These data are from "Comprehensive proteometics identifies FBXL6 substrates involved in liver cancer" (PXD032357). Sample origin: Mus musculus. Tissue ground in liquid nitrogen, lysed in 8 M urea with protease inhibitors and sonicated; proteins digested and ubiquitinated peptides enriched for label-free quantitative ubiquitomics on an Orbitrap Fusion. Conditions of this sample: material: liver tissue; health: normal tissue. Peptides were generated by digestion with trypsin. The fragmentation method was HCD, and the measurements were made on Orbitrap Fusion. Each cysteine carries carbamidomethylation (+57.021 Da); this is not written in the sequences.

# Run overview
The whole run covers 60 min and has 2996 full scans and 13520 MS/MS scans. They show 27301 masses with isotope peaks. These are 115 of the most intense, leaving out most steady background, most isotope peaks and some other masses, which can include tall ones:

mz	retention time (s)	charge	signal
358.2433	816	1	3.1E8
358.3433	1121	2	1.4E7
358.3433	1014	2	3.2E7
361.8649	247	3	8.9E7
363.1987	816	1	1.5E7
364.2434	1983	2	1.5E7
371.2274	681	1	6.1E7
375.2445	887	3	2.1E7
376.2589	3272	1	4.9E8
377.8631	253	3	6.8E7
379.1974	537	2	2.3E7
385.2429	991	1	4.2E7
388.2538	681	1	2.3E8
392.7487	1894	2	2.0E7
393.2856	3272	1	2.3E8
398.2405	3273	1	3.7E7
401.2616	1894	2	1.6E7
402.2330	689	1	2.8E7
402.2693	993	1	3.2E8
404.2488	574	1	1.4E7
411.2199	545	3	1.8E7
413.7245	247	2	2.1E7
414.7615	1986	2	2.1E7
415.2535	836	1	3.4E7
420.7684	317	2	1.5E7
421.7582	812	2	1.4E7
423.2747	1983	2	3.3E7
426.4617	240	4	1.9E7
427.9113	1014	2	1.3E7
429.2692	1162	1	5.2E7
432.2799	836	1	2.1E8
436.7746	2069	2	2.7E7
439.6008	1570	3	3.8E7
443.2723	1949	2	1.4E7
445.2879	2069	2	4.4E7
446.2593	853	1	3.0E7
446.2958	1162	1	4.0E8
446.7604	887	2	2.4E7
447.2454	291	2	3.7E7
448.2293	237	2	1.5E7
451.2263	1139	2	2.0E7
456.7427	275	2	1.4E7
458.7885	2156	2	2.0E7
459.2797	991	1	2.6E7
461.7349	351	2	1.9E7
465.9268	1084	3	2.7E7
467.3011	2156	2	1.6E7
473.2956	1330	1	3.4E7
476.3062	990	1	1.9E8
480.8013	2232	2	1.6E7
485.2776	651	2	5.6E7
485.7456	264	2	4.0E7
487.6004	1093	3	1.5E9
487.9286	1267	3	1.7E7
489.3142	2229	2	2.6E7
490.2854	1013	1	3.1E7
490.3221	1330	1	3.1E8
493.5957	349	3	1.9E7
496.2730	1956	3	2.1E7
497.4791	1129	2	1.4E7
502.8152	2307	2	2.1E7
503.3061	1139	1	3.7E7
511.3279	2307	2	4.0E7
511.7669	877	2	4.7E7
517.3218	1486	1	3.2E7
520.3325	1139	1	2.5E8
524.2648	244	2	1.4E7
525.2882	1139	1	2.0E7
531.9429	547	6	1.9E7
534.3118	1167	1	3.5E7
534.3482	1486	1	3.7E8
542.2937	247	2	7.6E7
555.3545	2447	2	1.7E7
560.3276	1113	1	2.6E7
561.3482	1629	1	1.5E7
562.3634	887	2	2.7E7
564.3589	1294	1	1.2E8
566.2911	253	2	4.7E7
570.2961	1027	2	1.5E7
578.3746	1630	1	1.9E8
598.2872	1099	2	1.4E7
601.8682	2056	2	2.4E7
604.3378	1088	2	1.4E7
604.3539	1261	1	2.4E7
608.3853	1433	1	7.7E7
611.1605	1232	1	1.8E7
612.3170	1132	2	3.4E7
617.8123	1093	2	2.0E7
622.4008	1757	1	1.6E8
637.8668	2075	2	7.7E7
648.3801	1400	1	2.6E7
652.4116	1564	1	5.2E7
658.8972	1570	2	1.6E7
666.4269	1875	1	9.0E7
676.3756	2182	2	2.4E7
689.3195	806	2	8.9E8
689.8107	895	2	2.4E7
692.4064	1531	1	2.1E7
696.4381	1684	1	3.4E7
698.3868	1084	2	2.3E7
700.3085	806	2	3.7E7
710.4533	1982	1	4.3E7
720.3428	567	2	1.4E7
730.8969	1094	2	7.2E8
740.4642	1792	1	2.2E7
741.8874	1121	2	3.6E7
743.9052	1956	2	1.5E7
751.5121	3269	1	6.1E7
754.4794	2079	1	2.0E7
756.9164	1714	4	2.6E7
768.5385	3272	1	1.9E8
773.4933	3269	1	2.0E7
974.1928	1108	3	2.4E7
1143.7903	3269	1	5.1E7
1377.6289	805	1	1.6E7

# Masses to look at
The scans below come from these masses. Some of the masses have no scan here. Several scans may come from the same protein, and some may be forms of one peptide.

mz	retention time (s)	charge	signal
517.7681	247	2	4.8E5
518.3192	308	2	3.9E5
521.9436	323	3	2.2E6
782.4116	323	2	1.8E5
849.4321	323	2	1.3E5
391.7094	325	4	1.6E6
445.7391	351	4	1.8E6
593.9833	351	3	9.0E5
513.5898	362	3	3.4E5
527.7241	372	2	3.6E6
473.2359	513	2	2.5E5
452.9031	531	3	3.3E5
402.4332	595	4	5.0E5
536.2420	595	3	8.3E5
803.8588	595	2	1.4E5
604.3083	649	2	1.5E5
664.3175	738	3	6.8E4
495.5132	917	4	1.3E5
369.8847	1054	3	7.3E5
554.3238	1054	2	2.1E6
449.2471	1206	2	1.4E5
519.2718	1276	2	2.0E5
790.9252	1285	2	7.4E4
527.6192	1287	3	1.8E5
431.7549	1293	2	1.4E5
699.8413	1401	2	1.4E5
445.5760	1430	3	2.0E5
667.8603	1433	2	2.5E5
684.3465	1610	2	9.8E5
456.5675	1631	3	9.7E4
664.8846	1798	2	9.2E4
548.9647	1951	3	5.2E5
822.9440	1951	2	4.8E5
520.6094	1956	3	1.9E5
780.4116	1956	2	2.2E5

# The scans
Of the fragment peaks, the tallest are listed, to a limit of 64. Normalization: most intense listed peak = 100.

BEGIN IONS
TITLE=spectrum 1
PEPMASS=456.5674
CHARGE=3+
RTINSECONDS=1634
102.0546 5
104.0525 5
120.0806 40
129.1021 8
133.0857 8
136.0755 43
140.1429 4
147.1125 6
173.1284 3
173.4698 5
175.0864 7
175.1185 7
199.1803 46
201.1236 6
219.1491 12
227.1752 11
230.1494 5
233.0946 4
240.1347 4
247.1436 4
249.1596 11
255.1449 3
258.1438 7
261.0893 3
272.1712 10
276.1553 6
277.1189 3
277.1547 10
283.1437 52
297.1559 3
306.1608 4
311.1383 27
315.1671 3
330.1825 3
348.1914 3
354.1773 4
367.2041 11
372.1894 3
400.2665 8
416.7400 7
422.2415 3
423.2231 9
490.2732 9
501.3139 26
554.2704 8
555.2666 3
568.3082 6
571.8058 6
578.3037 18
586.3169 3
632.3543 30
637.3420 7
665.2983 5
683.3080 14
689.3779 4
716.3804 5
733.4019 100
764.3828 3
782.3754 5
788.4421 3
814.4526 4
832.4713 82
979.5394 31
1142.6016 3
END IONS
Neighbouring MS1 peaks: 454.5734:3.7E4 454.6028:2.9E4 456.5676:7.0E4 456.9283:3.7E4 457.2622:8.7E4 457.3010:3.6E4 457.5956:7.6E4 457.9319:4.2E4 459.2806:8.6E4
What it could be:
  EK(gg)TLVEMFEK, 0.99
Protein: Steroid 17-alpha-hydroxylase/17,20 lyase (Cyp17a1, P27786)
Identified fragments: 102.0546 is a1 | 104.0525 is immonium M | 120.0806 is immonium F | 129.1021 is y1-H2O | 147.1125 is y1 | 258.1438 is y2-H2O | 276.1553 is y2 | 354.1773 is b2-H2O | 372.1894 is b2 | 423.2231 is y3 | 554.2704 is y4 | 568.3082 is b4-H2O | 586.3169 is b4 | 665.2983 is y5-H2O | 683.3080 is y5 | 782.3754 is y6
Likely also present: IIYFVTMTKPR, charge 3, m/z 456.93; its peaks: 175.1185 is y1 | 227.1752 is b2 | 272.1712 is y2 | 400.2665 is y3 | 501.3139 is y4 | 632.3543 is y5 | 733.4019 is y6 | 832.4713 is y7 | 979.5394 is y8 | 1142.6016 is y9

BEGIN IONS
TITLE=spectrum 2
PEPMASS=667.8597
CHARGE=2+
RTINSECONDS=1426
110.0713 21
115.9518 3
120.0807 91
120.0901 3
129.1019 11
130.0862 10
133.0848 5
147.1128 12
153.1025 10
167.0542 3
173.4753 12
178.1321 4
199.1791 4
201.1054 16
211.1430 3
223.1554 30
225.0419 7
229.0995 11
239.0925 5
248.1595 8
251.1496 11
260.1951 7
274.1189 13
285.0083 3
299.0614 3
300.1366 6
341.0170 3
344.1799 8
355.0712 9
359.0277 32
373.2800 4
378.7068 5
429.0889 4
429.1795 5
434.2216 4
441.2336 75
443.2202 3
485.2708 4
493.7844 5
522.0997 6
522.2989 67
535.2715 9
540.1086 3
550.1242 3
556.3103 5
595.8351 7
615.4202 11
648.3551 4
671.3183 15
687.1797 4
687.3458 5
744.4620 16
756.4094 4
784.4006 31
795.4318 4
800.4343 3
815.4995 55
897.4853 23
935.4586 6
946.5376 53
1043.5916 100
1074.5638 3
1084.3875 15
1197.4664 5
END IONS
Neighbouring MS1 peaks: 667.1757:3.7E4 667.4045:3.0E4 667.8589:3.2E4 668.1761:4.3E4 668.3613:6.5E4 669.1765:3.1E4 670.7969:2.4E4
What it could be:
  GSFPMAEK(gg)IIK, 0.99
Protein: Cytochrome P450 2C29 (Cyp2c29, Q64458)
Identified fragments: 120.0807 is immonium F | 129.1019 is y1-H2O | 130.0862 is y1-NH3 | 147.1128 is y1 | 201.1054 is internal PM-CO | 229.0995 is internal PM | 260.1951 is y2 | 274.1189 is b3-H2O | 300.1366 is internal PMA | 373.2800 is y3 | 429.1795 is internal PMAE | 485.2708 is internal EK(gg)I | 522.2989 is y8++ | 556.3103 is internal AEK(gg)I | 595.8351 is y9++ | 615.4202 is y4 | 671.3183 is internal PMAEK(gg) | 744.4620 is y5 | 784.4006 is internal PMAEK(gg)I | 815.4995 is y6 | 946.5376 is y7 | 1043.5916 is y8

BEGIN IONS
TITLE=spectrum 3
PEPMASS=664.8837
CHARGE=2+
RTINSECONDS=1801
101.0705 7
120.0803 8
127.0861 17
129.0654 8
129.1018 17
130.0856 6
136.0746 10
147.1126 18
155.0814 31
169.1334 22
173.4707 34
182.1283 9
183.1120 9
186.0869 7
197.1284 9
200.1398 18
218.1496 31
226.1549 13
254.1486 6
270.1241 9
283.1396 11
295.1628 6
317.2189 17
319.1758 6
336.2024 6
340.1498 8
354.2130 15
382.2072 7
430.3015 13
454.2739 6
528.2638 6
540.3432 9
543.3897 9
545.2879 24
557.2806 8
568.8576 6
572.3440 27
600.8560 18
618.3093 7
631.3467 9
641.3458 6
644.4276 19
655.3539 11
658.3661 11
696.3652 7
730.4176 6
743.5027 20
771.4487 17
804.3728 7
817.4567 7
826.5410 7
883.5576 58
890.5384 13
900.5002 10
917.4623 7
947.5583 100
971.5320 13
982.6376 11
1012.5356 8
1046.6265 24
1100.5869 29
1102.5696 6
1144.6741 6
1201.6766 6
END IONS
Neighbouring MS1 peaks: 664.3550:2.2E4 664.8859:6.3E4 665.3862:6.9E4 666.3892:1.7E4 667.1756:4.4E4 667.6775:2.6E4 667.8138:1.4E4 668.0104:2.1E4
What it could be:
  GAGPVGM(ox)VTLLVAK, 0.99
Protein: Sorbitol dehydrogenase (Sord, Q64442)
Identified fragments: 101.0705 is a2 | 129.0654 is b2 | 129.1018 is y1-H2O | 130.0856 is y1-NH3 | 147.1126 is y1 | 186.0869 is b3 | 200.1398 is y2-H2O | 218.1496 is y2 | 254.1486 is internal GPV | 283.1396 is b4 | 317.2189 is y3 | 354.2130 is a5 | 382.2072 is b5 | 430.3015 is y4 | 540.3432 is y11-CH4SO++ | 543.3897 is y5 | 568.8576 is y12-CH4SO++ | 572.3440 is y11++ | 600.8560 is y12++ | 644.4276 is y6 | 743.5027 is y7 | 826.5410 is y8-CH4SO | 883.5576 is y9-CH4SO | 890.5384 is y8 | 947.5583 is y9 | 1046.6265 is y10

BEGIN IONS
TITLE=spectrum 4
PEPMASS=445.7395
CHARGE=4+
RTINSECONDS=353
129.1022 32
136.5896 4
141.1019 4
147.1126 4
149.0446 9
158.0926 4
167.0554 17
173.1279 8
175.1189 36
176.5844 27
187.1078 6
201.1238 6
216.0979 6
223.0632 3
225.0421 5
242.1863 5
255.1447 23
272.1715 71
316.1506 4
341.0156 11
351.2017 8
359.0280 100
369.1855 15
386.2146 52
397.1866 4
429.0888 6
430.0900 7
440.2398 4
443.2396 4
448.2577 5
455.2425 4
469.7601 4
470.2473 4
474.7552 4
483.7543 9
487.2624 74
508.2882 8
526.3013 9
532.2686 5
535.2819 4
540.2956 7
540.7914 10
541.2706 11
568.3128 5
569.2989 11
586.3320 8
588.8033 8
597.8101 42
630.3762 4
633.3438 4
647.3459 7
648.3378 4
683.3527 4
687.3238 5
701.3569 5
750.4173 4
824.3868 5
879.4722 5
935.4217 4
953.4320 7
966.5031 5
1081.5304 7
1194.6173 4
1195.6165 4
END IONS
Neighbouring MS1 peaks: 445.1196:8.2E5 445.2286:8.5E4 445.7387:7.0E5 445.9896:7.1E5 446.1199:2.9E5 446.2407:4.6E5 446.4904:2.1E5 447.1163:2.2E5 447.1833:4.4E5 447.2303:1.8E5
What it could be:
  IKEHK(gg)ESLDVTNPR, 0.90
  IK(gg)EHKESLDVTNPR, 0.05
Protein: Cytochrome P450 2C29 (Cyp2c29, Q64458)
Identified fragments (top candidate): 136.5896 is y2++ | 158.0926 is y1-NH3 | 173.1279 is internal SL-CO | 175.1189 is y1 | 201.1238 is internal SL | 216.0979 is internal TN | 242.1863 is b2 | 255.1447 is y2-NH3 | 272.1715 is y2 | 316.1506 is internal SLD | 369.1855 is y3-NH3 | 386.2146 is y3 | 440.2398 is b6++ | 483.7543 is b7++ | 487.2624 is y4 | 508.2882 is b4 | 540.2956 is b8++ | 569.2989 is y5-NH3 | 586.3320 is y5 | 588.8033 is b9-H2O++ | 597.8101 is b9++ | 647.3459 is b10++ | 683.3527 is y6-H2O | 701.3569 is y6 | 879.4722 is b6 | 966.5031 is b7 | 1194.6173 is b9 | 1195.6165 is b9 13C

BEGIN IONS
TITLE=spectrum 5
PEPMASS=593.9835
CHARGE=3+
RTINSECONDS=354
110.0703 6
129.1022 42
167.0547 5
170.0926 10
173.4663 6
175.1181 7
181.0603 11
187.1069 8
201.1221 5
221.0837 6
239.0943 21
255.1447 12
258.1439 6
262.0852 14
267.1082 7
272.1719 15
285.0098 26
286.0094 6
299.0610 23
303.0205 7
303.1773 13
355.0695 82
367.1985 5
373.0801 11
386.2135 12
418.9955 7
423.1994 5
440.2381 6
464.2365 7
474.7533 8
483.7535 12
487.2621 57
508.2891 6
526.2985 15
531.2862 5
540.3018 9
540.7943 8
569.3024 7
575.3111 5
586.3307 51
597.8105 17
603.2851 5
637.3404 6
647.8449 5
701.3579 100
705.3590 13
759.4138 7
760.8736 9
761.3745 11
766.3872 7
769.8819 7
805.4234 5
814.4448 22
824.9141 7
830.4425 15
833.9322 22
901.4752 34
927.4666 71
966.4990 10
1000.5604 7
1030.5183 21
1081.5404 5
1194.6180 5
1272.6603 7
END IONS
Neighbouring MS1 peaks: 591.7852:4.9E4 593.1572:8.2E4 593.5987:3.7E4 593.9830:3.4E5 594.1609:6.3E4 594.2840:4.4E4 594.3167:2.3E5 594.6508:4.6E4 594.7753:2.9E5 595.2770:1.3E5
The same neutral mass as scan 4, at another charge and at about the same time. The peaks in common include scan 4's b9, b9++, y1, y2, y3, y4, y5 and y6.
What it could be:
  IKEHK(gg)ESLDVTNPR, 0.99
Protein: Cytochrome P450 2C29 (Cyp2c29, Q64458)
Identified fragments: 110.0703 is immonium H | 175.1181 is y1 | 201.1221 is internal SL | 255.1447 is y2-NH3 | 258.1439 is internal KE | 267.1082 is internal EH | 272.1719 is y2 | 367.1985 is b5-NH3++ | 386.2135 is y3 | 440.2381 is b6++ | 474.7533 is b7-H2O++ | 483.7535 is b7++ | 487.2621 is y4 | 508.2891 is b4 | 531.2862 is b8-H2O++ | 540.3018 is b8++ | 569.3024 is y5-NH3 | 586.3307 is y5 | 597.8105 is b9++ | 637.3404 is internal KEHK(gg) | 701.3579 is y6 | 705.3590 is y11++ | 760.8736 is y12-H2O++ | 761.3745 is y12-NH3++ | 769.8819 is y12++ | 814.4448 is y7 | 833.9322 is y13++ | 901.4752 is y8 | 966.4990 is b7 | 1030.5183 is y9 | 1194.6180 is b9 | 1272.6603 is y10

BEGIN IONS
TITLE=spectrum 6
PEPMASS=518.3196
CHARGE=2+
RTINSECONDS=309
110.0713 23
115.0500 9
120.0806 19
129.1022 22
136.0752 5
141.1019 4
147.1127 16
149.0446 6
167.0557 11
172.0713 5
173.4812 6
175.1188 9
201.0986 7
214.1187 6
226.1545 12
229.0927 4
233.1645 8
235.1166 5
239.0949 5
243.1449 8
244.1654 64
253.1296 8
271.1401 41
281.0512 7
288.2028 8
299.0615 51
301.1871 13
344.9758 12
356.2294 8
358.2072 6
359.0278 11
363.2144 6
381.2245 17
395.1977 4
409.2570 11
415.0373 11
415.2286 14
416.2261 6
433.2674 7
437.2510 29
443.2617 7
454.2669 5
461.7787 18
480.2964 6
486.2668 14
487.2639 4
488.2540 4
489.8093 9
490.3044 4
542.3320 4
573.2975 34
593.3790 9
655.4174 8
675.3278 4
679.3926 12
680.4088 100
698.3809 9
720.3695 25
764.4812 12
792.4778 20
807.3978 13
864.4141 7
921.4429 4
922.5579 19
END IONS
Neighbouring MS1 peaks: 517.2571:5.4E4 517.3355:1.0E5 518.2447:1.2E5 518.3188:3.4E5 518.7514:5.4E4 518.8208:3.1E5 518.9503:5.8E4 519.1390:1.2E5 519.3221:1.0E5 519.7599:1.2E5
What it could be:
  LK(gg)SLVHPK, 0.99
Protein: Cytochrome P450 2C29 (Cyp2c29, Q64458) (or a close relative)
Identified fragments: 110.0713 is immonium H | 129.1022 is y1-H2O | 147.1127 is y1 | 226.1545 is y2-H2O | 244.1654 is y2 | 356.2294 is b2 | 363.2144 is y3-H2O | 381.2245 is y3 | 437.2510 is internal SLVH | 443.2617 is b3 | 461.7787 is y7++ | 480.2964 is y4 | 542.3320 is internal K(gg)SLV | 593.3790 is y5 | 655.4174 is b5 | 680.4088 is y6 | 764.4812 is a6 | 792.4778 is b6 | 922.5579 is y7

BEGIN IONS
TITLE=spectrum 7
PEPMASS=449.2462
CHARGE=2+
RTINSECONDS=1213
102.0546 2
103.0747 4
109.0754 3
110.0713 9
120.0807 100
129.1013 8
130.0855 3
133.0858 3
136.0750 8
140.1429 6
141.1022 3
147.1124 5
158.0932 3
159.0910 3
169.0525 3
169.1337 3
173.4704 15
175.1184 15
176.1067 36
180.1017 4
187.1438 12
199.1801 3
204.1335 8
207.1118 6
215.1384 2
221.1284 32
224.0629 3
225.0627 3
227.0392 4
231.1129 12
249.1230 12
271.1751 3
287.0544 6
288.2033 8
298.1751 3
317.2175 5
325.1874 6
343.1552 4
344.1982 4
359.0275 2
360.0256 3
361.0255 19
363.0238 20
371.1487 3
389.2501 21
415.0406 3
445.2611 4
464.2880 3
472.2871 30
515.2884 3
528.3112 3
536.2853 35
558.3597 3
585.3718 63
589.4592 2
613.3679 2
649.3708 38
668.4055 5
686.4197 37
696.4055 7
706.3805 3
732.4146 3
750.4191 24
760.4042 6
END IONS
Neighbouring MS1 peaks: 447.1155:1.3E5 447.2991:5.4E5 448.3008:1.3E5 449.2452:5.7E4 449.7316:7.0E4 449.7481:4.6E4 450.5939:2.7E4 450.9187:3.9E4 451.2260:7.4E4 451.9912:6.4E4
What it could be:
  FTLM(ox)TLR, 0.99
Protein: Cytochrome P450 2C29 (Cyp2c29, Q64458) (or a close relative)
Identified fragments: 120.0807 is immonium F | 158.0932 is y1-NH3 | 175.1184 is y1 | 187.1438 is internal TL-CO | 215.1384 is internal TL | 221.1284 is a2 | 231.1129 is b2-H2O | 249.1230 is b2 | 271.1751 is y2-NH3 | 288.2033 is y2 | 325.1874 is y5++ | 344.1982 is b3-H2O | 389.2501 is y3 | 472.2871 is y4-CH4SO | 536.2853 is y4 | 585.3718 is y5-CH4SO | 649.3708 is y5 | 686.4197 is y6-CH4SO | 732.4146 is y6-H2O | 750.4191 is y6

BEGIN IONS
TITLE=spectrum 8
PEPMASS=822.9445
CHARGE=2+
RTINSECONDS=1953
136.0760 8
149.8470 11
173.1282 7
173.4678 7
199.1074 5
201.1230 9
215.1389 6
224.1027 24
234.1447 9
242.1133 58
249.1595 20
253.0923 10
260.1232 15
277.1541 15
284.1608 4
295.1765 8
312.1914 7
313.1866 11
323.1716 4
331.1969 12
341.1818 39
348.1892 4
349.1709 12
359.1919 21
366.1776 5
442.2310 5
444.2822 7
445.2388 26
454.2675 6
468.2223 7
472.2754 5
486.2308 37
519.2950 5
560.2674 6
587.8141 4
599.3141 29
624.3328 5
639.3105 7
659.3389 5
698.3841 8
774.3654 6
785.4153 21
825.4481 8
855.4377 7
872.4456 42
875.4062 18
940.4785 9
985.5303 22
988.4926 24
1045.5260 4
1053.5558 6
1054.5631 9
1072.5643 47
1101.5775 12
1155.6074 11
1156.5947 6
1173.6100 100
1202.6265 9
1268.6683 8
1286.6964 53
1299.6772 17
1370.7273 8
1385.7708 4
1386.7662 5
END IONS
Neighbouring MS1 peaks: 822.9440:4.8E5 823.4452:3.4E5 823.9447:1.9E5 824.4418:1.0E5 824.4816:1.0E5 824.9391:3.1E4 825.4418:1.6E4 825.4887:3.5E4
What it could be:
  GTTVITSLSSVLHDSK, 0.99
Protein: Cytochrome P450 2C29 (Cyp2c29, Q64458)
Identified fragments: 173.1282 is internal TV-CO | 201.1230 is internal TV | 215.1389 is internal IT | 234.1447 is y2 | 242.1133 is b3-H2O | 253.0923 is internal HD | 260.1232 is b3 | 331.1969 is a4 | 341.1818 is b4-H2O | 349.1709 is y3 | 359.1919 is b4 | 366.1776 is internal LHD | 444.2822 is a5 | 454.2675 is b5-H2O | 468.2223 is y4-H2O | 472.2754 is b5 | 486.2308 is y4 | 599.3141 is y5 | 698.3841 is y6 | 785.4153 is y7 | 872.4456 is y8 | 985.5303 is y9 | 1072.5643 is y10 | 1155.6074 is y11-H2O | 1173.6100 is y11 | 1286.6964 is y12 | 1385.7708 is y13 | 1386.7662 is y13 13C
Likely also present: YLAPTILTDVDPNSK, charge 2, m/z 823.94; its peaks: 277.1541 is b2 | 348.1892 is b3 | 445.2388 is y4 | 560.2674 is y5 | 659.3389 is y6 | 774.3654 is y7 | 875.4062 is y8 | 988.4926 is y9 | 1101.5775 is y10 | 1202.6265 is b11 | 1299.6772 is b12

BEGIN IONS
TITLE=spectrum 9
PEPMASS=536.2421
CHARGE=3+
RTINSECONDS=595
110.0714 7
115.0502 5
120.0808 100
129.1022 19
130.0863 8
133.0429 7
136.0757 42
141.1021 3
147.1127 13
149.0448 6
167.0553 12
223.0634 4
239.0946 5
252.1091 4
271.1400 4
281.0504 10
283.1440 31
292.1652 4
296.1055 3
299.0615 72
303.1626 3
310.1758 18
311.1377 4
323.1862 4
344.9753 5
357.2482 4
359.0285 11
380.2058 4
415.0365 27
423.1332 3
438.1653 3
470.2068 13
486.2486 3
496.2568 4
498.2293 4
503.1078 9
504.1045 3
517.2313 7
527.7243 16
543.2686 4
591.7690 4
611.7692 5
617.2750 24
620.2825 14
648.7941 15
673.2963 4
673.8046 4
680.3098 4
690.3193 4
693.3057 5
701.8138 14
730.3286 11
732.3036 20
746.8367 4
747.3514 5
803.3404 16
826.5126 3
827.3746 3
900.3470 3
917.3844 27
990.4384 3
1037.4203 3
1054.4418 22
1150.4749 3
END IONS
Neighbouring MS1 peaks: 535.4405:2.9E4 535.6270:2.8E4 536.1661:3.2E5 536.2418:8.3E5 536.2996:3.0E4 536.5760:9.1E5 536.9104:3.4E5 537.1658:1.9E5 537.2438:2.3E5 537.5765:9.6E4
What it could be:
  FYK(gg)HNADFCYK, 0.99
Protein: Sorbitol dehydrogenase (Sord, Q64442)
Identified fragments: 110.0714 is immonium H | 120.0808 is immonium F | 129.1022 is y1-H2O | 130.0863 is y1-NH3 | 133.0429 is immonium C(cam) | 136.0757 is immonium Y | 147.1127 is y1 | 252.1091 is internal HN | 283.1440 is a2 | 292.1652 is y2-H2O | 310.1758 is y2 | 311.1377 is b2 | 380.2058 is internal K(gg)H | 423.1332 is internal DFC | 470.2068 is y3 | 527.7243 is y8++ | 543.2686 is internal YK(gg)H | 617.2750 is y4 | 648.7941 is y9++ | 730.3286 is y10++ | 732.3036 is y5 | 803.3404 is y6 | 917.3844 is y7 | 990.4384 is b7 | 1037.4203 is y8-NH3 | 1054.4418 is y8

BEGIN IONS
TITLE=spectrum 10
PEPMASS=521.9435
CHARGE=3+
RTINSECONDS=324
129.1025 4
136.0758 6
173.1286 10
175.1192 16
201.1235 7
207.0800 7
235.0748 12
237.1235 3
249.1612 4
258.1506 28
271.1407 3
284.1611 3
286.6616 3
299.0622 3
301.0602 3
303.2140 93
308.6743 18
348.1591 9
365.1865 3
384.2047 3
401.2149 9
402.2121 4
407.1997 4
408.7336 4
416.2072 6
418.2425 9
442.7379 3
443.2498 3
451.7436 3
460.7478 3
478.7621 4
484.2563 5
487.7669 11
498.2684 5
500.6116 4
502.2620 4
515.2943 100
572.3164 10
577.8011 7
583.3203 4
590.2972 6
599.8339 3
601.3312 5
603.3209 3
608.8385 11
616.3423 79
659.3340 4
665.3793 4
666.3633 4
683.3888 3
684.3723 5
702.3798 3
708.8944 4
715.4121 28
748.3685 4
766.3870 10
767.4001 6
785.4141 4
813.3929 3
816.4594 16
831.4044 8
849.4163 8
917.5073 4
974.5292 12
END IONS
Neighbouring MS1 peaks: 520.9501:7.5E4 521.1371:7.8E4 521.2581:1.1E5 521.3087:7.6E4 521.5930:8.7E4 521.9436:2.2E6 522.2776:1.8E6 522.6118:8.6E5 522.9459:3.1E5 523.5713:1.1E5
What it could be:
  M(ox)SLK(gg)GTTVTPDKR, 0.99
Protein: Proteasomal ubiquitin receptor ADRM1 (Adrm1, Q9JKV1)
Identified fragments: 173.1286 is internal SL-CO | 175.1192 is y1 | 201.1235 is internal SL | 207.0800 is a2 | 235.0748 is b2 | 258.1506 is y4++ | 284.1611 is b3-CH4SO | 303.2140 is y2 | 308.6743 is y5++ | 348.1591 is b3 | 401.2149 is y3-NH3 | 408.7336 is y7++ | 416.2072 is b7-H2O++ | 418.2425 is y3 | 478.7621 is y9-H2O++ | 487.7669 is y9++ | 498.2684 is y4-NH3 | 500.6116 is precursor-CH4SO+++ | 502.2620 is internal K(gg)GTT | 515.2943 is y4 | 583.3203 is b5-CH4SO | 590.2972 is b4 | 599.8339 is y10-H2O++ | 608.8385 is y10++ | 616.3423 is y5 | 665.3793 is y11++ | 684.3723 is b6-CH4SO | 708.8944 is y12++ | 715.4121 is y6 | 748.3685 is b6 | 785.4141 is b7-CH4SO | 816.4594 is y7 | 831.4044 is b7-H2O | 849.4163 is b7 | 917.5073 is y8 | 974.5292 is y9

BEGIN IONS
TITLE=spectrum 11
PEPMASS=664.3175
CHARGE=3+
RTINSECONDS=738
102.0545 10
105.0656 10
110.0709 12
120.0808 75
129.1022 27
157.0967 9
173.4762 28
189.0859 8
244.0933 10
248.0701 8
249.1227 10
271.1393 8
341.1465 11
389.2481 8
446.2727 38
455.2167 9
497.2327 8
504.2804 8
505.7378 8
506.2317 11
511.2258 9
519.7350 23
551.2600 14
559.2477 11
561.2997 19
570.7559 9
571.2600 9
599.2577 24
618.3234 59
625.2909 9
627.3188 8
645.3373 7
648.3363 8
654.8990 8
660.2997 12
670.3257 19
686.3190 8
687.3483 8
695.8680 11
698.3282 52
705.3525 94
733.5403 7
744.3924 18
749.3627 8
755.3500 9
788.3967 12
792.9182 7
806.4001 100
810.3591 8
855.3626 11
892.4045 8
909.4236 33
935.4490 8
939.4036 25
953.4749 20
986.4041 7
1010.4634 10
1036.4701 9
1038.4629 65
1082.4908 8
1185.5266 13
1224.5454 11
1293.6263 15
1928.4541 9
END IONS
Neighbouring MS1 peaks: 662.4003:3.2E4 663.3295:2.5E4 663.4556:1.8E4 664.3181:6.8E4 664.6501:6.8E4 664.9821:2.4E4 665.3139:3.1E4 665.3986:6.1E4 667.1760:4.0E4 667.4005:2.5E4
What it could be:
  VGQEHFPNEFTSGDGK(gg)K, 0.90
Protein: Beta-ureidopropionase (Upb1, Q8VC97)
Identified fragments: 102.0545 is immonium E | 110.0709 is immonium H | 120.0808 is immonium F | 129.1022 is a2 | 157.0967 is b2 | 189.0859 is internal TS | 244.0933 is internal NE | 249.1227 is internal FT | 341.1465 is b6-NH3++ | 389.2481 is y2 | 446.2727 is y3 | 455.2167 is b8++ | 511.2258 is b9-NH3++ | 519.7350 is b9++ | 551.2600 is b5 | 561.2997 is y4 | 618.3234 is y5 | 687.3483 is y6-H2O | 698.3282 is b6 | 705.3525 is y6 | 788.3967 is y7-H2O | 806.4001 is y7 | 892.4045 is b8-NH3 | 909.4236 is b8 | 935.4490 is y8-H2O | 953.4749 is y8 | 1010.4634 is a9 | 1038.4629 is b9 | 1082.4908 is y9 | 1185.5266 is b10 | 1293.6263 is y11

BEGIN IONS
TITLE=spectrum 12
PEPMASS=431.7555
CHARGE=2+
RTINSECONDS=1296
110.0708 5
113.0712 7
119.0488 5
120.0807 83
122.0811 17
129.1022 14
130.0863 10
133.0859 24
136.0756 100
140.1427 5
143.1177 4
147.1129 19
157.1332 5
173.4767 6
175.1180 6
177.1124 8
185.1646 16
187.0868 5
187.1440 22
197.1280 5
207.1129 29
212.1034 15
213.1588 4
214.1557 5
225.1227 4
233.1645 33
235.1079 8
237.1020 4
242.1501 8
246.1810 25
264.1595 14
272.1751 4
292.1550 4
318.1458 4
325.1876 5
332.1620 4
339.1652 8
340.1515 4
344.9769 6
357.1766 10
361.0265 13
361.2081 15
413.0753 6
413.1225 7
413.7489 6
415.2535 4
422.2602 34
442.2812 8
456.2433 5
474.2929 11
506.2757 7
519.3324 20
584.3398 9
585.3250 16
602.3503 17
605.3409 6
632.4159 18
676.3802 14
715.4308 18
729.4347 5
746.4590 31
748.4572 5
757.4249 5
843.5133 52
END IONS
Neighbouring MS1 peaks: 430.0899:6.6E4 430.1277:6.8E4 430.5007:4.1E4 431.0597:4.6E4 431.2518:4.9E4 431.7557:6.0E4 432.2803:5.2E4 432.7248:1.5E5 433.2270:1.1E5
What it could be:
  FLQIDVK, 0.99
Protein: Cytochrome P450 2C29 (Cyp2c29, Q64458) (or a close relative)
Identified fragments: 120.0807 is immonium F | 129.1022 is y1-H2O | 130.0863 is y1-NH3 | 147.1129 is y1 | 233.1645 is a2 | 246.1810 is y2 | 357.1766 is internal QID | 361.2081 is y3 | 456.2433 is internal QIDV | 474.2929 is y4 | 584.3398 is y5-H2O | 585.3250 is y5-NH3 | 602.3503 is y5 | 715.4308 is y6

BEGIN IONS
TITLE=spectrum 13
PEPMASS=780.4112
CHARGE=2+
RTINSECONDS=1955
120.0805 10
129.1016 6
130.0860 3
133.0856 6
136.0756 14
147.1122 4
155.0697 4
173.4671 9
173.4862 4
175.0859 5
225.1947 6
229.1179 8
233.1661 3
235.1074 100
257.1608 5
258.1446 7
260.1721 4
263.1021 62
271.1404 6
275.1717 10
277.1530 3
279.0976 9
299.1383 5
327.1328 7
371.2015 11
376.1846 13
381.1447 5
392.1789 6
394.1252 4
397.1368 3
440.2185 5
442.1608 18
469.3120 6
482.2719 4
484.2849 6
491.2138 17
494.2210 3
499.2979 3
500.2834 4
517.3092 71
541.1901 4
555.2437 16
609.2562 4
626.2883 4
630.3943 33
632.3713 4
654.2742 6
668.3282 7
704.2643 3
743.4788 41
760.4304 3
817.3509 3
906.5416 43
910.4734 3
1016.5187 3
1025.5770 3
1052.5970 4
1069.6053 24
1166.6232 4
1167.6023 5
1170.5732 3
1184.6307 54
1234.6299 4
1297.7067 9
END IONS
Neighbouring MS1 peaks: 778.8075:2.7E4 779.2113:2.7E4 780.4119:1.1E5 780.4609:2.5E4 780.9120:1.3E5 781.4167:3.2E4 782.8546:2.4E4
What it could be:
  DFIDYYLIK(gg)QK, 0.99
Protein: Cytochrome P450 2C29 (Cyp2c29, Q64458) (or a close relative)
Identified fragments: 120.0805 is immonium F | 129.1016 is y1-H2O | 130.0860 is y1-NH3 | 136.0756 is immonium Y | 147.1122 is y1 | 229.1179 is internal ID | 235.1074 is a2 | 257.1608 is y2-H2O | 258.1446 is y2-NH3 | 263.1021 is b2 | 275.1717 is y2 | 277.1530 is internal YL | 279.0976 is internal DY | 299.1383 is internal YY-CO | 327.1328 is internal YY | 371.2015 is internal K(gg)Q | 376.1846 is b3 | 392.1789 is internal IDY | 440.2185 is internal YYL | 442.1608 is internal DYY | 469.3120 is internal LIK(gg) | 484.2849 is internal IK(gg)Q | 491.2138 is b4 | 499.2979 is y3-H2O | 500.2834 is y3-NH3 | 517.3092 is y3 | 555.2437 is internal IDYY | 630.3943 is y4 | 654.2742 is b5 | 743.4788 is y5 | 906.5416 is y6 | 1069.6053 is y7 | 1166.6232 is y8-H2O | 1167.6023 is y8-NH3 | 1184.6307 is y8 | 1297.7067 is y9

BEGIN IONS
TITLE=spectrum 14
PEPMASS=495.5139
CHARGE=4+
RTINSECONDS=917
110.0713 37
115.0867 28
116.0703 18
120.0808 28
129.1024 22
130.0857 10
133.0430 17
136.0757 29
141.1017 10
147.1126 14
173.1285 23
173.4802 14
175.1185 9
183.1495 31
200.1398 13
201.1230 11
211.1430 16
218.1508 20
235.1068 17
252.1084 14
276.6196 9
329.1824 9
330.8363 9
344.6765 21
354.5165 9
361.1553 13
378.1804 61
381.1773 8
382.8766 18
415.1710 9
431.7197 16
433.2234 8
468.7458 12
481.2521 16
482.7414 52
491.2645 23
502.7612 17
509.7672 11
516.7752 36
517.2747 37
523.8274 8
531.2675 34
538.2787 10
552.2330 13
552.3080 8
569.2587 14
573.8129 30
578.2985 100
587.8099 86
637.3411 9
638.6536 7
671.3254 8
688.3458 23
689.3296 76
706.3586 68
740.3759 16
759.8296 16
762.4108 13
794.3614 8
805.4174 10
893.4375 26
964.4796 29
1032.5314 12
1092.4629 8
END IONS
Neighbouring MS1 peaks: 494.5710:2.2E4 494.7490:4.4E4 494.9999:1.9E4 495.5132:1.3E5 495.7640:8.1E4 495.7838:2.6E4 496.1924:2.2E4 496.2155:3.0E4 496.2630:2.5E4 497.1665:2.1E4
What it could be:
  HNYHK(gg)VAPLVQSLCAK, 0.99
Protein: Acyl-CoA (8-3)-desaturase (Fads1, Q920L1)
Identified fragments: 110.0713 is immonium H | 129.1024 is y1-H2O | 130.0857 is y1-NH3 | 133.0430 is immonium C(cam) | 136.0757 is immonium Y | 147.1126 is y1 | 183.1495 is internal PL-CO | 200.1398 is y2-H2O | 201.1230 is y2-NH3 | 211.1430 is internal PL | 218.1508 is y2 | 252.1084 is b2 | 276.6196 is b4++ | 329.1824 is internal QSL | 344.6765 is y6-H2O++ | 354.5165 is b8+++ | 361.1553 is y3-NH3 | 378.1804 is y3 | 415.1710 is b3 | 482.7414 is b7++ | 491.2645 is y4 | 531.2675 is b8++ | 552.2330 is b4 | 578.2985 is y5 | 587.8099 is b9++ | 637.3411 is b10++ | 688.3458 is y6-H2O | 689.3296 is y6-NH3 | 706.3586 is y6 | 794.3614 is b5 | 805.4174 is y7 | 893.4375 is b6 | 964.4796 is b7

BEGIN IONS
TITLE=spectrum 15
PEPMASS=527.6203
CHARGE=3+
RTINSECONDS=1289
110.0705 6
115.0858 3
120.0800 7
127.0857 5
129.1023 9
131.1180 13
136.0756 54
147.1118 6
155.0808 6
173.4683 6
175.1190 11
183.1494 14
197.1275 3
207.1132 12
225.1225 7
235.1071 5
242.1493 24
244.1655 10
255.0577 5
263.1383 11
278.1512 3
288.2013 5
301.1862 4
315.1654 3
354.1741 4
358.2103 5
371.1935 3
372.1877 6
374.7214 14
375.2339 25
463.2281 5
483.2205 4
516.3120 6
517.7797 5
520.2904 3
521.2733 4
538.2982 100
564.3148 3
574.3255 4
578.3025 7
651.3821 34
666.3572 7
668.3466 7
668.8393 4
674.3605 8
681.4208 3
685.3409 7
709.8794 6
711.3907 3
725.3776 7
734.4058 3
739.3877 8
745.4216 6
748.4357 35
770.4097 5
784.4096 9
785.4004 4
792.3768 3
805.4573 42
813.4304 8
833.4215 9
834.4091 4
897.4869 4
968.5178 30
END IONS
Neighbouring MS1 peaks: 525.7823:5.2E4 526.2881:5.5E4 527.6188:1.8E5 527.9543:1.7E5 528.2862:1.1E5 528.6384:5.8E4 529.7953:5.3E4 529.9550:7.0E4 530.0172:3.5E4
What it could be:
  LQEK(gg)YGPIYSLR, 0.99
Protein: Steroid 17-alpha-hydroxylase/17,20 lyase (Cyp17a1, P27786)
Identified fragments: 127.0857 is internal GP-CO | 136.0756 is immonium Y | 155.0808 is internal GP | 175.1190 is y1 | 225.1225 is b2-NH3 | 242.1493 is b2 | 288.2013 is y2 | 354.1741 is internal EK(gg)-H2O | 358.2103 is y3-NH3 | 371.1935 is b3 | 372.1877 is internal EK(gg) | 374.7214 is y6++ | 375.2339 is y3 | 463.2281 is internal K(gg)YG | 520.2904 is y4-H2O | 521.2733 is y4-NH3 | 538.2982 is y4 | 574.3255 is internal PIYSL | 651.3821 is y5 | 725.3776 is y11-H2O++ | 748.4357 is y6 | 805.4573 is y7 | 833.4215 is b6 | 968.5178 is y8

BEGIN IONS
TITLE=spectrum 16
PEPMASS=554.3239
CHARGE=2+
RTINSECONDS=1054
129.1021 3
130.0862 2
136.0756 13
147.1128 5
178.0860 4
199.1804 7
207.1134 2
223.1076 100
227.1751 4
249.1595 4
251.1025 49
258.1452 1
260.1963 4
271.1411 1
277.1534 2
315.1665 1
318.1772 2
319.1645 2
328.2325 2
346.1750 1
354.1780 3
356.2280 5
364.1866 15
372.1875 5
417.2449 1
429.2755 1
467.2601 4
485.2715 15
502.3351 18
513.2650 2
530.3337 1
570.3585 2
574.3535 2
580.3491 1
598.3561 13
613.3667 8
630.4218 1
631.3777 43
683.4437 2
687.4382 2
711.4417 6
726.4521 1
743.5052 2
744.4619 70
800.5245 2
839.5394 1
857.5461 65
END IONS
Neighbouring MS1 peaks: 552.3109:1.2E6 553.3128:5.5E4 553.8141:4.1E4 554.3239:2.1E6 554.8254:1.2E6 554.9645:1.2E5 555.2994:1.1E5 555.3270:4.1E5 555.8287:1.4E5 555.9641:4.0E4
What it could be:
  SYLLEK(gg)IK, 0.99
Protein: Cytochrome P450 2C29 (Cyp2c29, Q64458) (or a close relative)
Identified fragments: 129.1021 is y1-H2O | 130.0862 is y1-NH3 | 136.0756 is immonium Y | 147.1128 is y1 | 199.1804 is internal LL-CO | 223.1076 is a2 | 227.1751 is internal LL | 249.1595 is internal YL-CO | 251.1025 is b2 | 260.1963 is y2 | 277.1534 is internal YL | 328.2325 is internal K(gg)I-CO | 346.1750 is b3-H2O | 354.1780 is internal EK(gg)-H2O | 356.2280 is internal K(gg)I | 364.1866 is b3 | 372.1875 is internal EK(gg) | 429.2755 is y6++ | 467.2601 is internal LEK(gg)-H2O | 485.2715 is internal LEK(gg) | 502.3351 is y3 | 598.3561 is internal LLEK(gg) | 613.3667 is y4-H2O | 631.3777 is y4 | 726.4521 is y5-H2O | 744.4619 is y5 | 839.5394 is y6-H2O | 857.5461 is y6

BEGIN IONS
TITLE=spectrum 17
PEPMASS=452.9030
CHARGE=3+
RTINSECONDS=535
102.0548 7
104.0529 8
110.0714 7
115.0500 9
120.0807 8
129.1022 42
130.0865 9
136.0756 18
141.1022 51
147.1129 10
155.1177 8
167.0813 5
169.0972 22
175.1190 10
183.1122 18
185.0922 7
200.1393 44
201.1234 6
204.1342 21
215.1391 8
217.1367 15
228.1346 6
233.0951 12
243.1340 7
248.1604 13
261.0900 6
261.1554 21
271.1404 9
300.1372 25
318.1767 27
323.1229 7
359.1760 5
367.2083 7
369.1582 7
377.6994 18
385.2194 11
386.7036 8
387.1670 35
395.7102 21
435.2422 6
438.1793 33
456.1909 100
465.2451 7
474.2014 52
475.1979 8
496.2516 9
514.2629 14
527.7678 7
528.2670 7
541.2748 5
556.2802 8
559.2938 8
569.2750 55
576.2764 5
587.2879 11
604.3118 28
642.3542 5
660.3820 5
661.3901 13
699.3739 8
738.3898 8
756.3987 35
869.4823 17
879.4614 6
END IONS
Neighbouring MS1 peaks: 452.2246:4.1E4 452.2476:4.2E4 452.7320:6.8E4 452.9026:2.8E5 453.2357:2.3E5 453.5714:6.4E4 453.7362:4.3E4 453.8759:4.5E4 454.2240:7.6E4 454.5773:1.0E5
What it could be:
  NLEMIK(gg)EHTK, 0.99
Protein: Steroid 17-alpha-hydroxylase/17,20 lyase (Cyp17a1, P27786)
Identified fragments: 102.0548 is immonium E | 104.0529 is immonium M | 110.0714 is immonium H | 129.1022 is y1-H2O | 130.0865 is y1-NH3 | 147.1129 is y1 | 200.1393 is a2 | 228.1346 is b2 | 248.1604 is y2 | 367.2083 is y3-H2O | 385.2194 is y3 | 435.2422 is y6++ | 496.2516 is y4-H2O | 514.2629 is y4 | 556.2802 is y8-H2O++ | 738.3898 is y5-H2O | 756.3987 is y5 | 869.4823 is y6

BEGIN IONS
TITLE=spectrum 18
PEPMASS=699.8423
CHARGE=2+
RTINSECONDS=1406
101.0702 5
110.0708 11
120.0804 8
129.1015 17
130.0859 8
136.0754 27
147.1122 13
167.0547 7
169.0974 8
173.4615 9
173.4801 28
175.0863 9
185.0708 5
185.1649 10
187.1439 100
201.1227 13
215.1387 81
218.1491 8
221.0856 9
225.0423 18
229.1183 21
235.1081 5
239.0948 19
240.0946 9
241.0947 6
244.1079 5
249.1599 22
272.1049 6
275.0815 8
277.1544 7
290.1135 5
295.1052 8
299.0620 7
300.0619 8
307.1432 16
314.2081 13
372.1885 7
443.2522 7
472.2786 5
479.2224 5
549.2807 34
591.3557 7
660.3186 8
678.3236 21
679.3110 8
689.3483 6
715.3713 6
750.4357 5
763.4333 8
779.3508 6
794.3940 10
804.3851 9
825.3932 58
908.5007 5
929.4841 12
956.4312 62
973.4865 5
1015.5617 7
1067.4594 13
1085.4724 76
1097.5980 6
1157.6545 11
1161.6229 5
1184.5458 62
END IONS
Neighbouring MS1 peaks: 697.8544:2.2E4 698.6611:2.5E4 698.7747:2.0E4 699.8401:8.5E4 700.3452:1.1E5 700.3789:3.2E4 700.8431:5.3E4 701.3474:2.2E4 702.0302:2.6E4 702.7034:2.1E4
What it could be:
  TLVEMFEK(gg)CK, 0.99
Protein: Steroid 17-alpha-hydroxylase/17,20 lyase (Cyp17a1, P27786)
Identified fragments: 120.0804 is immonium F | 129.1015 is y1-H2O | 130.0859 is y1-NH3 | 147.1122 is y1 | 187.1439 is a2 | 201.1227 is internal VE-CO | 215.1387 is b2 | 229.1183 is internal VE | 290.1135 is y2-NH3 | 307.1432 is y2 | 314.2081 is b3 | 372.1885 is internal EK(gg) | 443.2522 is b4 | 549.2807 is y3 | 660.3186 is y4-H2O | 678.3236 is y4 | 825.3932 is y5 | 956.4312 is y6 | 1067.4594 is y7-H2O | 1085.4724 is y7 | 1184.5458 is y8

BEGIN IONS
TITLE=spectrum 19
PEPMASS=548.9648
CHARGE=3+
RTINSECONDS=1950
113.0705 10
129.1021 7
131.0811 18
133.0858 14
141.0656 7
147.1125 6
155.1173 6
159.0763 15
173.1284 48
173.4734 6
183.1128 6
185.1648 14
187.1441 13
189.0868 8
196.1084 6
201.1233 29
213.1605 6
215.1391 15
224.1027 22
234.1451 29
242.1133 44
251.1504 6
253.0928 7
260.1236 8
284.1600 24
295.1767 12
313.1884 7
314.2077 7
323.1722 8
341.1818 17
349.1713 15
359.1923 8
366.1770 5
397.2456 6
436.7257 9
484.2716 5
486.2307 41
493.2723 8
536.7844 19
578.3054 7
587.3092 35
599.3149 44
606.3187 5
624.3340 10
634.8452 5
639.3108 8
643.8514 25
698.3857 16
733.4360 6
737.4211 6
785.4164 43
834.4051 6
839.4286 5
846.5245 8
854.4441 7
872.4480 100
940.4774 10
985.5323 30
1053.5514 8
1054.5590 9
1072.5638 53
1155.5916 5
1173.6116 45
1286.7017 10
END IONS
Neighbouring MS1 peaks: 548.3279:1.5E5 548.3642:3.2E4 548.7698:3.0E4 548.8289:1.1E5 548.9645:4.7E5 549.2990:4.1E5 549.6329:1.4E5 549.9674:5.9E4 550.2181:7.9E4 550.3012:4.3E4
The same neutral mass as scan 8, at another charge and at about the same time. Recurring here: that scan's y5, y6, y7, y8, y9, y10, y11 and y12.
What it could be:
  GTTVITSLSSVLHDSK, 0.99
Protein: Cytochrome P450 2C29 (Cyp2c29, Q64458)
Identified fragments: 129.1021 is y1-H2O | 131.0811 is a2 | 141.0656 is b2-H2O | 147.1125 is y1 | 159.0763 is b2 | 173.1284 is internal TV-CO | 183.1128 is internal TV-H2O | 185.1648 is internal VI-CO | 187.1441 is internal IT-CO | 189.0868 is internal TS | 201.1233 is internal TV | 213.1605 is internal VI | 215.1391 is internal IT | 234.1451 is y2 | 242.1133 is b3-H2O | 251.1504 is internal LH | 253.0928 is internal HD | 260.1236 is b3 | 314.2077 is internal TVI | 341.1818 is b4-H2O | 349.1713 is y3 | 359.1923 is b4 | 366.1770 is internal LHD | 436.7257 is y8++ | 486.2307 is y4 | 493.2723 is y9++ | 536.7844 is y10++ | 578.3054 is y11-H2O++ | 587.3092 is y11++ | 599.3149 is y5 | 634.8452 is y12-H2O++ | 643.8514 is y12++ | 698.3857 is y6 | 785.4164 is y7 | 854.4441 is y8-H2O | 872.4480 is y8 | 985.5323 is y9 | 1054.5590 is y10-H2O | 1072.5638 is y10 | 1155.5916 is y11-H2O | 1173.6116 is y11 | 1286.7017 is y12

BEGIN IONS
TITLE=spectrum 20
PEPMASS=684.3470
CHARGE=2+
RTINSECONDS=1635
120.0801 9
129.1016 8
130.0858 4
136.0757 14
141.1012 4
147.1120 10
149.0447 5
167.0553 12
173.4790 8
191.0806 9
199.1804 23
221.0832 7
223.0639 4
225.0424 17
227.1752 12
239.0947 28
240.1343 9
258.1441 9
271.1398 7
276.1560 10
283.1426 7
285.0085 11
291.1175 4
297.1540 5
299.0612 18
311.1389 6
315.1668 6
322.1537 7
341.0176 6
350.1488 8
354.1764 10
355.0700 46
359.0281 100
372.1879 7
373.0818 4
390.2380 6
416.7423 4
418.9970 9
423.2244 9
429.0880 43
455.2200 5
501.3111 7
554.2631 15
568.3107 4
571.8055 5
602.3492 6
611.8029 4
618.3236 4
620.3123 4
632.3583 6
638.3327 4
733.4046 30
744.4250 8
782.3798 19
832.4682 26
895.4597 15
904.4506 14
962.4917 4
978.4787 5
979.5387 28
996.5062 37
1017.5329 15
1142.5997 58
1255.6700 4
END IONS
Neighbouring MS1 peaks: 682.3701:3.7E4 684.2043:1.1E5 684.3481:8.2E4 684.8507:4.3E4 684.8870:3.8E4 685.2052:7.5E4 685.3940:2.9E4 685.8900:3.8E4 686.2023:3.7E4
The same neutral mass as scan 1, at another charge and at about the same time. The peaks in common include scan 1's b2, y1, y2, y3, y4 and y6.
What it could be:
  EK(gg)TLVEMFEK, 0.99
Protein: Steroid 17-alpha-hydroxylase/17,20 lyase (Cyp17a1, P27786)
Identified fragments: 120.0801 is immonium F | 129.1016 is y1-H2O | 130.0858 is y1-NH3 | 147.1120 is y1 | 258.1441 is y2-H2O | 276.1560 is y2 | 354.1764 is b2-H2O | 372.1879 is b2 | 423.2244 is y3 | 455.2200 is b3-H2O | 554.2631 is y4 | 568.3107 is b4-H2O | 782.3798 is y6 | 895.4597 is y7 | 996.5062 is y8

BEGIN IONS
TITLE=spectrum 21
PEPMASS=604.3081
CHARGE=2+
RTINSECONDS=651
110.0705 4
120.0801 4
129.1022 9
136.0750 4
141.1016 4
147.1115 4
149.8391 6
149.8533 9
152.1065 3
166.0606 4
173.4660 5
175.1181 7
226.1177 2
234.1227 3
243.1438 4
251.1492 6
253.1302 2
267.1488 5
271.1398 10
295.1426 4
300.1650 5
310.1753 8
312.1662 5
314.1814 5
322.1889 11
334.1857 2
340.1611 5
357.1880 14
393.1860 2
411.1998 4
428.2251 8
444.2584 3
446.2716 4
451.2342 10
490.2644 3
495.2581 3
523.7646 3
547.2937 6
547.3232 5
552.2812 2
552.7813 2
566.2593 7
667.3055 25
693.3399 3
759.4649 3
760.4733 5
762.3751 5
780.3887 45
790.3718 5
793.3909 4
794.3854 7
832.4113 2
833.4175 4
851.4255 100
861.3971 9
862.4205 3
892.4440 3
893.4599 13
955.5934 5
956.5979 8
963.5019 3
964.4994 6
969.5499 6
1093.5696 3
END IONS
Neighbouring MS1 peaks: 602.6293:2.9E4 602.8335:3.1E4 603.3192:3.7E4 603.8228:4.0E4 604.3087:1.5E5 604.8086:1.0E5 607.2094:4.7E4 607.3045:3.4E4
What it could be:
  NK(gg)ALTDEFR, 0.99
Protein: Acyl-CoA (8-3)-desaturase (Fads1, Q920L1)
Identified fragments: 120.0801 is immonium F | 175.1181 is y1 | 314.1814 is internal K(gg)A | 322.1889 is y2 | 340.1611 is b2-NH3 | 357.1880 is b2 | 411.1998 is b3-NH3 | 428.2251 is b3 | 451.2342 is y3 | 547.2937 is y8++ | 566.2593 is y4 | 667.3055 is y5 | 762.3751 is y6-H2O | 780.3887 is y6 | 833.4175 is y7-H2O | 851.4255 is y7 | 1093.5696 is y8

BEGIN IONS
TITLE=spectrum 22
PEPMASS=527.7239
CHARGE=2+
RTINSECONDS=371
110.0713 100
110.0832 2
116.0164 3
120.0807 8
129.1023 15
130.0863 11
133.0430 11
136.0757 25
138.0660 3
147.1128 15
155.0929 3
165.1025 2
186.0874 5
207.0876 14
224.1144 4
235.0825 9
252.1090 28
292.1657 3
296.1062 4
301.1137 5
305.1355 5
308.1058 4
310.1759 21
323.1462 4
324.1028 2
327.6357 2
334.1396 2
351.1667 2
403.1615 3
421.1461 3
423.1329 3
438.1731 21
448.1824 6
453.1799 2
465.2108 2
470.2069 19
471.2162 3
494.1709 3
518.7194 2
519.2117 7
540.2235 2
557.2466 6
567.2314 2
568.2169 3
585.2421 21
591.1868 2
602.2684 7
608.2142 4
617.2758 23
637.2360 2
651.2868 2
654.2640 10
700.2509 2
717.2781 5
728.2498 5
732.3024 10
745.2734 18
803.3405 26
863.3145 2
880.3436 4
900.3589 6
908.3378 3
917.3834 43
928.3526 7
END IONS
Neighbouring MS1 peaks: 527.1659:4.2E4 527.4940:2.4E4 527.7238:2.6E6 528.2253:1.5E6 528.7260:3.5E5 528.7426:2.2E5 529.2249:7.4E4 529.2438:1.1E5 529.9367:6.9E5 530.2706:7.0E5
Against scan 9, this peptide measures about 552.27 Da lighter. The peaks in common include scan 9's y1, y2, y3, y4, y5, y6 and y7. Shifted by that mass: scan 9's b7 to 438.1731 (b4 here).
What it could be:
  HNADFCYK, 0.99
Protein: Sorbitol dehydrogenase (Sord, Q64442)
Identified fragments: 110.0713 is immonium H | 120.0807 is immonium F | 129.1023 is y1-H2O | 130.0863 is y1-NH3 | 133.0430 is immonium C(cam) | 136.0757 is immonium Y | 147.1128 is y1 | 186.0874 is internal NA | 224.1144 is a2 | 235.0825 is b2-NH3 | 252.1090 is b2 | 292.1657 is y2-H2O | 296.1062 is internal CY-CO | 301.1137 is internal NAD | 305.1355 is b3-H2O | 308.1058 is internal FC | 310.1759 is y2 | 323.1462 is b3 | 324.1028 is internal CY | 334.1396 is internal ADF | 421.1461 is b4-NH3 | 423.1329 is internal DFC | 438.1731 is b4 | 448.1824 is internal NADF | 453.1799 is y3-NH3 | 470.2069 is y3 | 494.1709 is internal ADFC | 518.7194 is precursor-H2O++ | 519.2117 is precursor-NH3++ | 557.2466 is a5 | 567.2314 is b5-H2O | 568.2169 is b5-NH3 | 585.2421 is b5 | 617.2758 is y4 | 717.2781 is a6 | 728.2498 is b6-NH3 | 732.3024 is y5 | 745.2734 is b6 | 803.3405 is y6 | 880.3436 is a7 | 900.3589 is y7-NH3 | 908.3378 is b7 | 917.3834 is y7

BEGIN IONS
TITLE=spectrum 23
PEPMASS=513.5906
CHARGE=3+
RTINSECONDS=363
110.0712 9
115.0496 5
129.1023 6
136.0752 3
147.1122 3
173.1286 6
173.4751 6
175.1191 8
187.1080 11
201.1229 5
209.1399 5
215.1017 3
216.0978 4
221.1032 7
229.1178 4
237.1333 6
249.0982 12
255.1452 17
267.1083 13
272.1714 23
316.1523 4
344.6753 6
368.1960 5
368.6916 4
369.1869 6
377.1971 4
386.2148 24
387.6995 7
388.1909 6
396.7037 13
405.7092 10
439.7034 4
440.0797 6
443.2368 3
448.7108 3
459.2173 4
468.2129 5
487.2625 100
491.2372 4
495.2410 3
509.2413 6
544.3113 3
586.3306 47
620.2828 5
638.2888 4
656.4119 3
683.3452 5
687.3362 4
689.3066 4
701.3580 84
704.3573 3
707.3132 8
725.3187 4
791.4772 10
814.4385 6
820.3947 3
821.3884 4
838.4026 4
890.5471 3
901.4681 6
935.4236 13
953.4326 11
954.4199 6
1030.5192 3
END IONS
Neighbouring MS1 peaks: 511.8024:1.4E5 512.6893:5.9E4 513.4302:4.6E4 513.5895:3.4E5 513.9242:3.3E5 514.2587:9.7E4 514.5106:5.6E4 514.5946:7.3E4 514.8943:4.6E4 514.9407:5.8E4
Against scan 5, the neutral mass is about 241.18 Da lighter. Recurring here: that scan's y2, y3, y4, y5, y6, y7, y8 and y9. Shifted by that mass: that scan's b4 to 267.1083 (b2 here), b7 to 725.3187 (b5 here), b9 to 953.4326 (b7 here).
What it could be:
  EHK(gg)ESLDVTNPR, 0.99
Protein: Cytochrome P450 2C29 (Cyp2c29, Q64458)
Identified fragments: 110.0712 is immonium H | 173.1286 is internal SL-CO | 175.1191 is y1 | 187.1080 is internal DV-CO | 201.1229 is internal SL | 215.1017 is internal DV | 216.0978 is internal TN | 229.1178 is internal LD | 249.0982 is b2-H2O | 255.1452 is y2-NH3 | 267.1083 is b2 | 272.1714 is y2 | 316.1523 is internal SLD | 369.1869 is y3-NH3 | 386.2148 is y3 | 459.2173 is internal K(gg)ES | 468.2129 is b7-H2O++ | 487.2625 is y4 | 491.2372 is b3-H2O | 509.2413 is b3 | 586.3306 is y5 | 620.2828 is b4-H2O | 638.2888 is b4 | 683.3452 is y6-H2O | 701.3580 is y6 | 707.3132 is b5-H2O | 725.3187 is b5 | 814.4385 is y7 | 820.3947 is b6-H2O | 838.4026 is b6 | 901.4681 is y8 | 935.4236 is b7-H2O | 953.4326 is b7 | 1030.5192 is y9

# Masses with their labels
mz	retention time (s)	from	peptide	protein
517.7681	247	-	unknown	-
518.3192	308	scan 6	LK(gg)SLVHPK	Cyp2c29 (or a close relative)
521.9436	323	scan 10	M(ox)SLK(gg)GTTVTPDKR	Adrm1
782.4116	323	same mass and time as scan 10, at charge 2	M(ox)SLK(gg)GTTVTPDKR	Adrm1
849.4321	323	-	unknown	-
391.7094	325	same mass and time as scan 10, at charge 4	M(ox)SLK(gg)GTTVTPDKR	Adrm1
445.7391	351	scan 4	IKEHK(gg)ESLDVTNPR (site uncertain)	Cyp2c29
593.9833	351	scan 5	IKEHK(gg)ESLDVTNPR	Cyp2c29
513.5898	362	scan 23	EHK(gg)ESLDVTNPR	Cyp2c29
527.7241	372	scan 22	HNADFCYK	Sord
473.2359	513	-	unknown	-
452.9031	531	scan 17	NLEMIK(gg)EHTK	Cyp17a1
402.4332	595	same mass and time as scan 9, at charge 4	FYK(gg)HNADFCYK	Sord
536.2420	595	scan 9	FYK(gg)HNADFCYK	Sord
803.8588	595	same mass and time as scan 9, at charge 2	FYK(gg)HNADFCYK	Sord
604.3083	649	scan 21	NK(gg)ALTDEFR	Fads1
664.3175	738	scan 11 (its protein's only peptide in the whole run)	VGQEHFPNEFTSGDGK(gg)K	Upb1 (rests on one peptide)
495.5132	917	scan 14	HNYHK(gg)VAPLVQSLCAK	Fads1
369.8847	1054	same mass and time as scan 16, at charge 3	SYLLEK(gg)IK	Cyp2c29 (or a close relative)
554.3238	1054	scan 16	SYLLEK(gg)IK	Cyp2c29 (or a close relative)
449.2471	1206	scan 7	FTLM(ox)TLR	Cyp2c29 (or a close relative)
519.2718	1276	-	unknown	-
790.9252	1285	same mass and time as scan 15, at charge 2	LQEK(gg)YGPIYSLR	Cyp17a1
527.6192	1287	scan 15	LQEK(gg)YGPIYSLR	Cyp17a1
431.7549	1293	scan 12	FLQIDVK	Cyp2c29 (or a close relative)
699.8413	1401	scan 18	TLVEMFEK(gg)CK	Cyp17a1
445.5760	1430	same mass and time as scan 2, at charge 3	GSFPMAEK(gg)IIK	Cyp2c29
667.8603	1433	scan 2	GSFPMAEK(gg)IIK	Cyp2c29
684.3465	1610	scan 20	EK(gg)TLVEMFEK	Cyp17a1
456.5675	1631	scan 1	EK(gg)TLVEMFEK	Cyp17a1
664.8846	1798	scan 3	GAGPVGM(ox)VTLLVAK	Sord
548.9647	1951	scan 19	GTTVITSLSSVLHDSK	Cyp2c29
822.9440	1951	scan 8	GTTVITSLSSVLHDSK	Cyp2c29
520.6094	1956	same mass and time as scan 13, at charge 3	DFIDYYLIK(gg)QK	Cyp2c29 (or a close relative)
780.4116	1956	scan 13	DFIDYYLIK(gg)QK	Cyp2c29 (or a close relative)

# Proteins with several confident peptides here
- Scans 1, 15, 17, 18 and 20: 4 peptides of Steroid 17-alpha-hydroxylase/17,20 lyase (Cyp17a1, P27786). These scans cover residues 56-67, 227-236 and 239-250 of its 507 residues.
- Scans 2, 4, 5, 6, 7, 8, 12, 13, 16, 19 and 23: 9 peptides of Cytochrome P450 2C29 (Cyp2c29, Q64458). These scans cover residues 42-48, 98-108, 126-132, 242-272, 384-399 and 458-465 of its 490 residues. 5 of the peptides could also come from a close relative.
- Scans 3, 9 and 22: 3 peptides of Sorbitol dehydrogenase (Sord, Q64442). These scans cover residues 132-142 and 180-193 of its 357 residues.
- Scans 14 and 21: 2 peptides of Acyl-CoA (8-3)-desaturase (Fads1, Q920L1). These scans cover residues 108-116 and 397-412 of its 447 residues.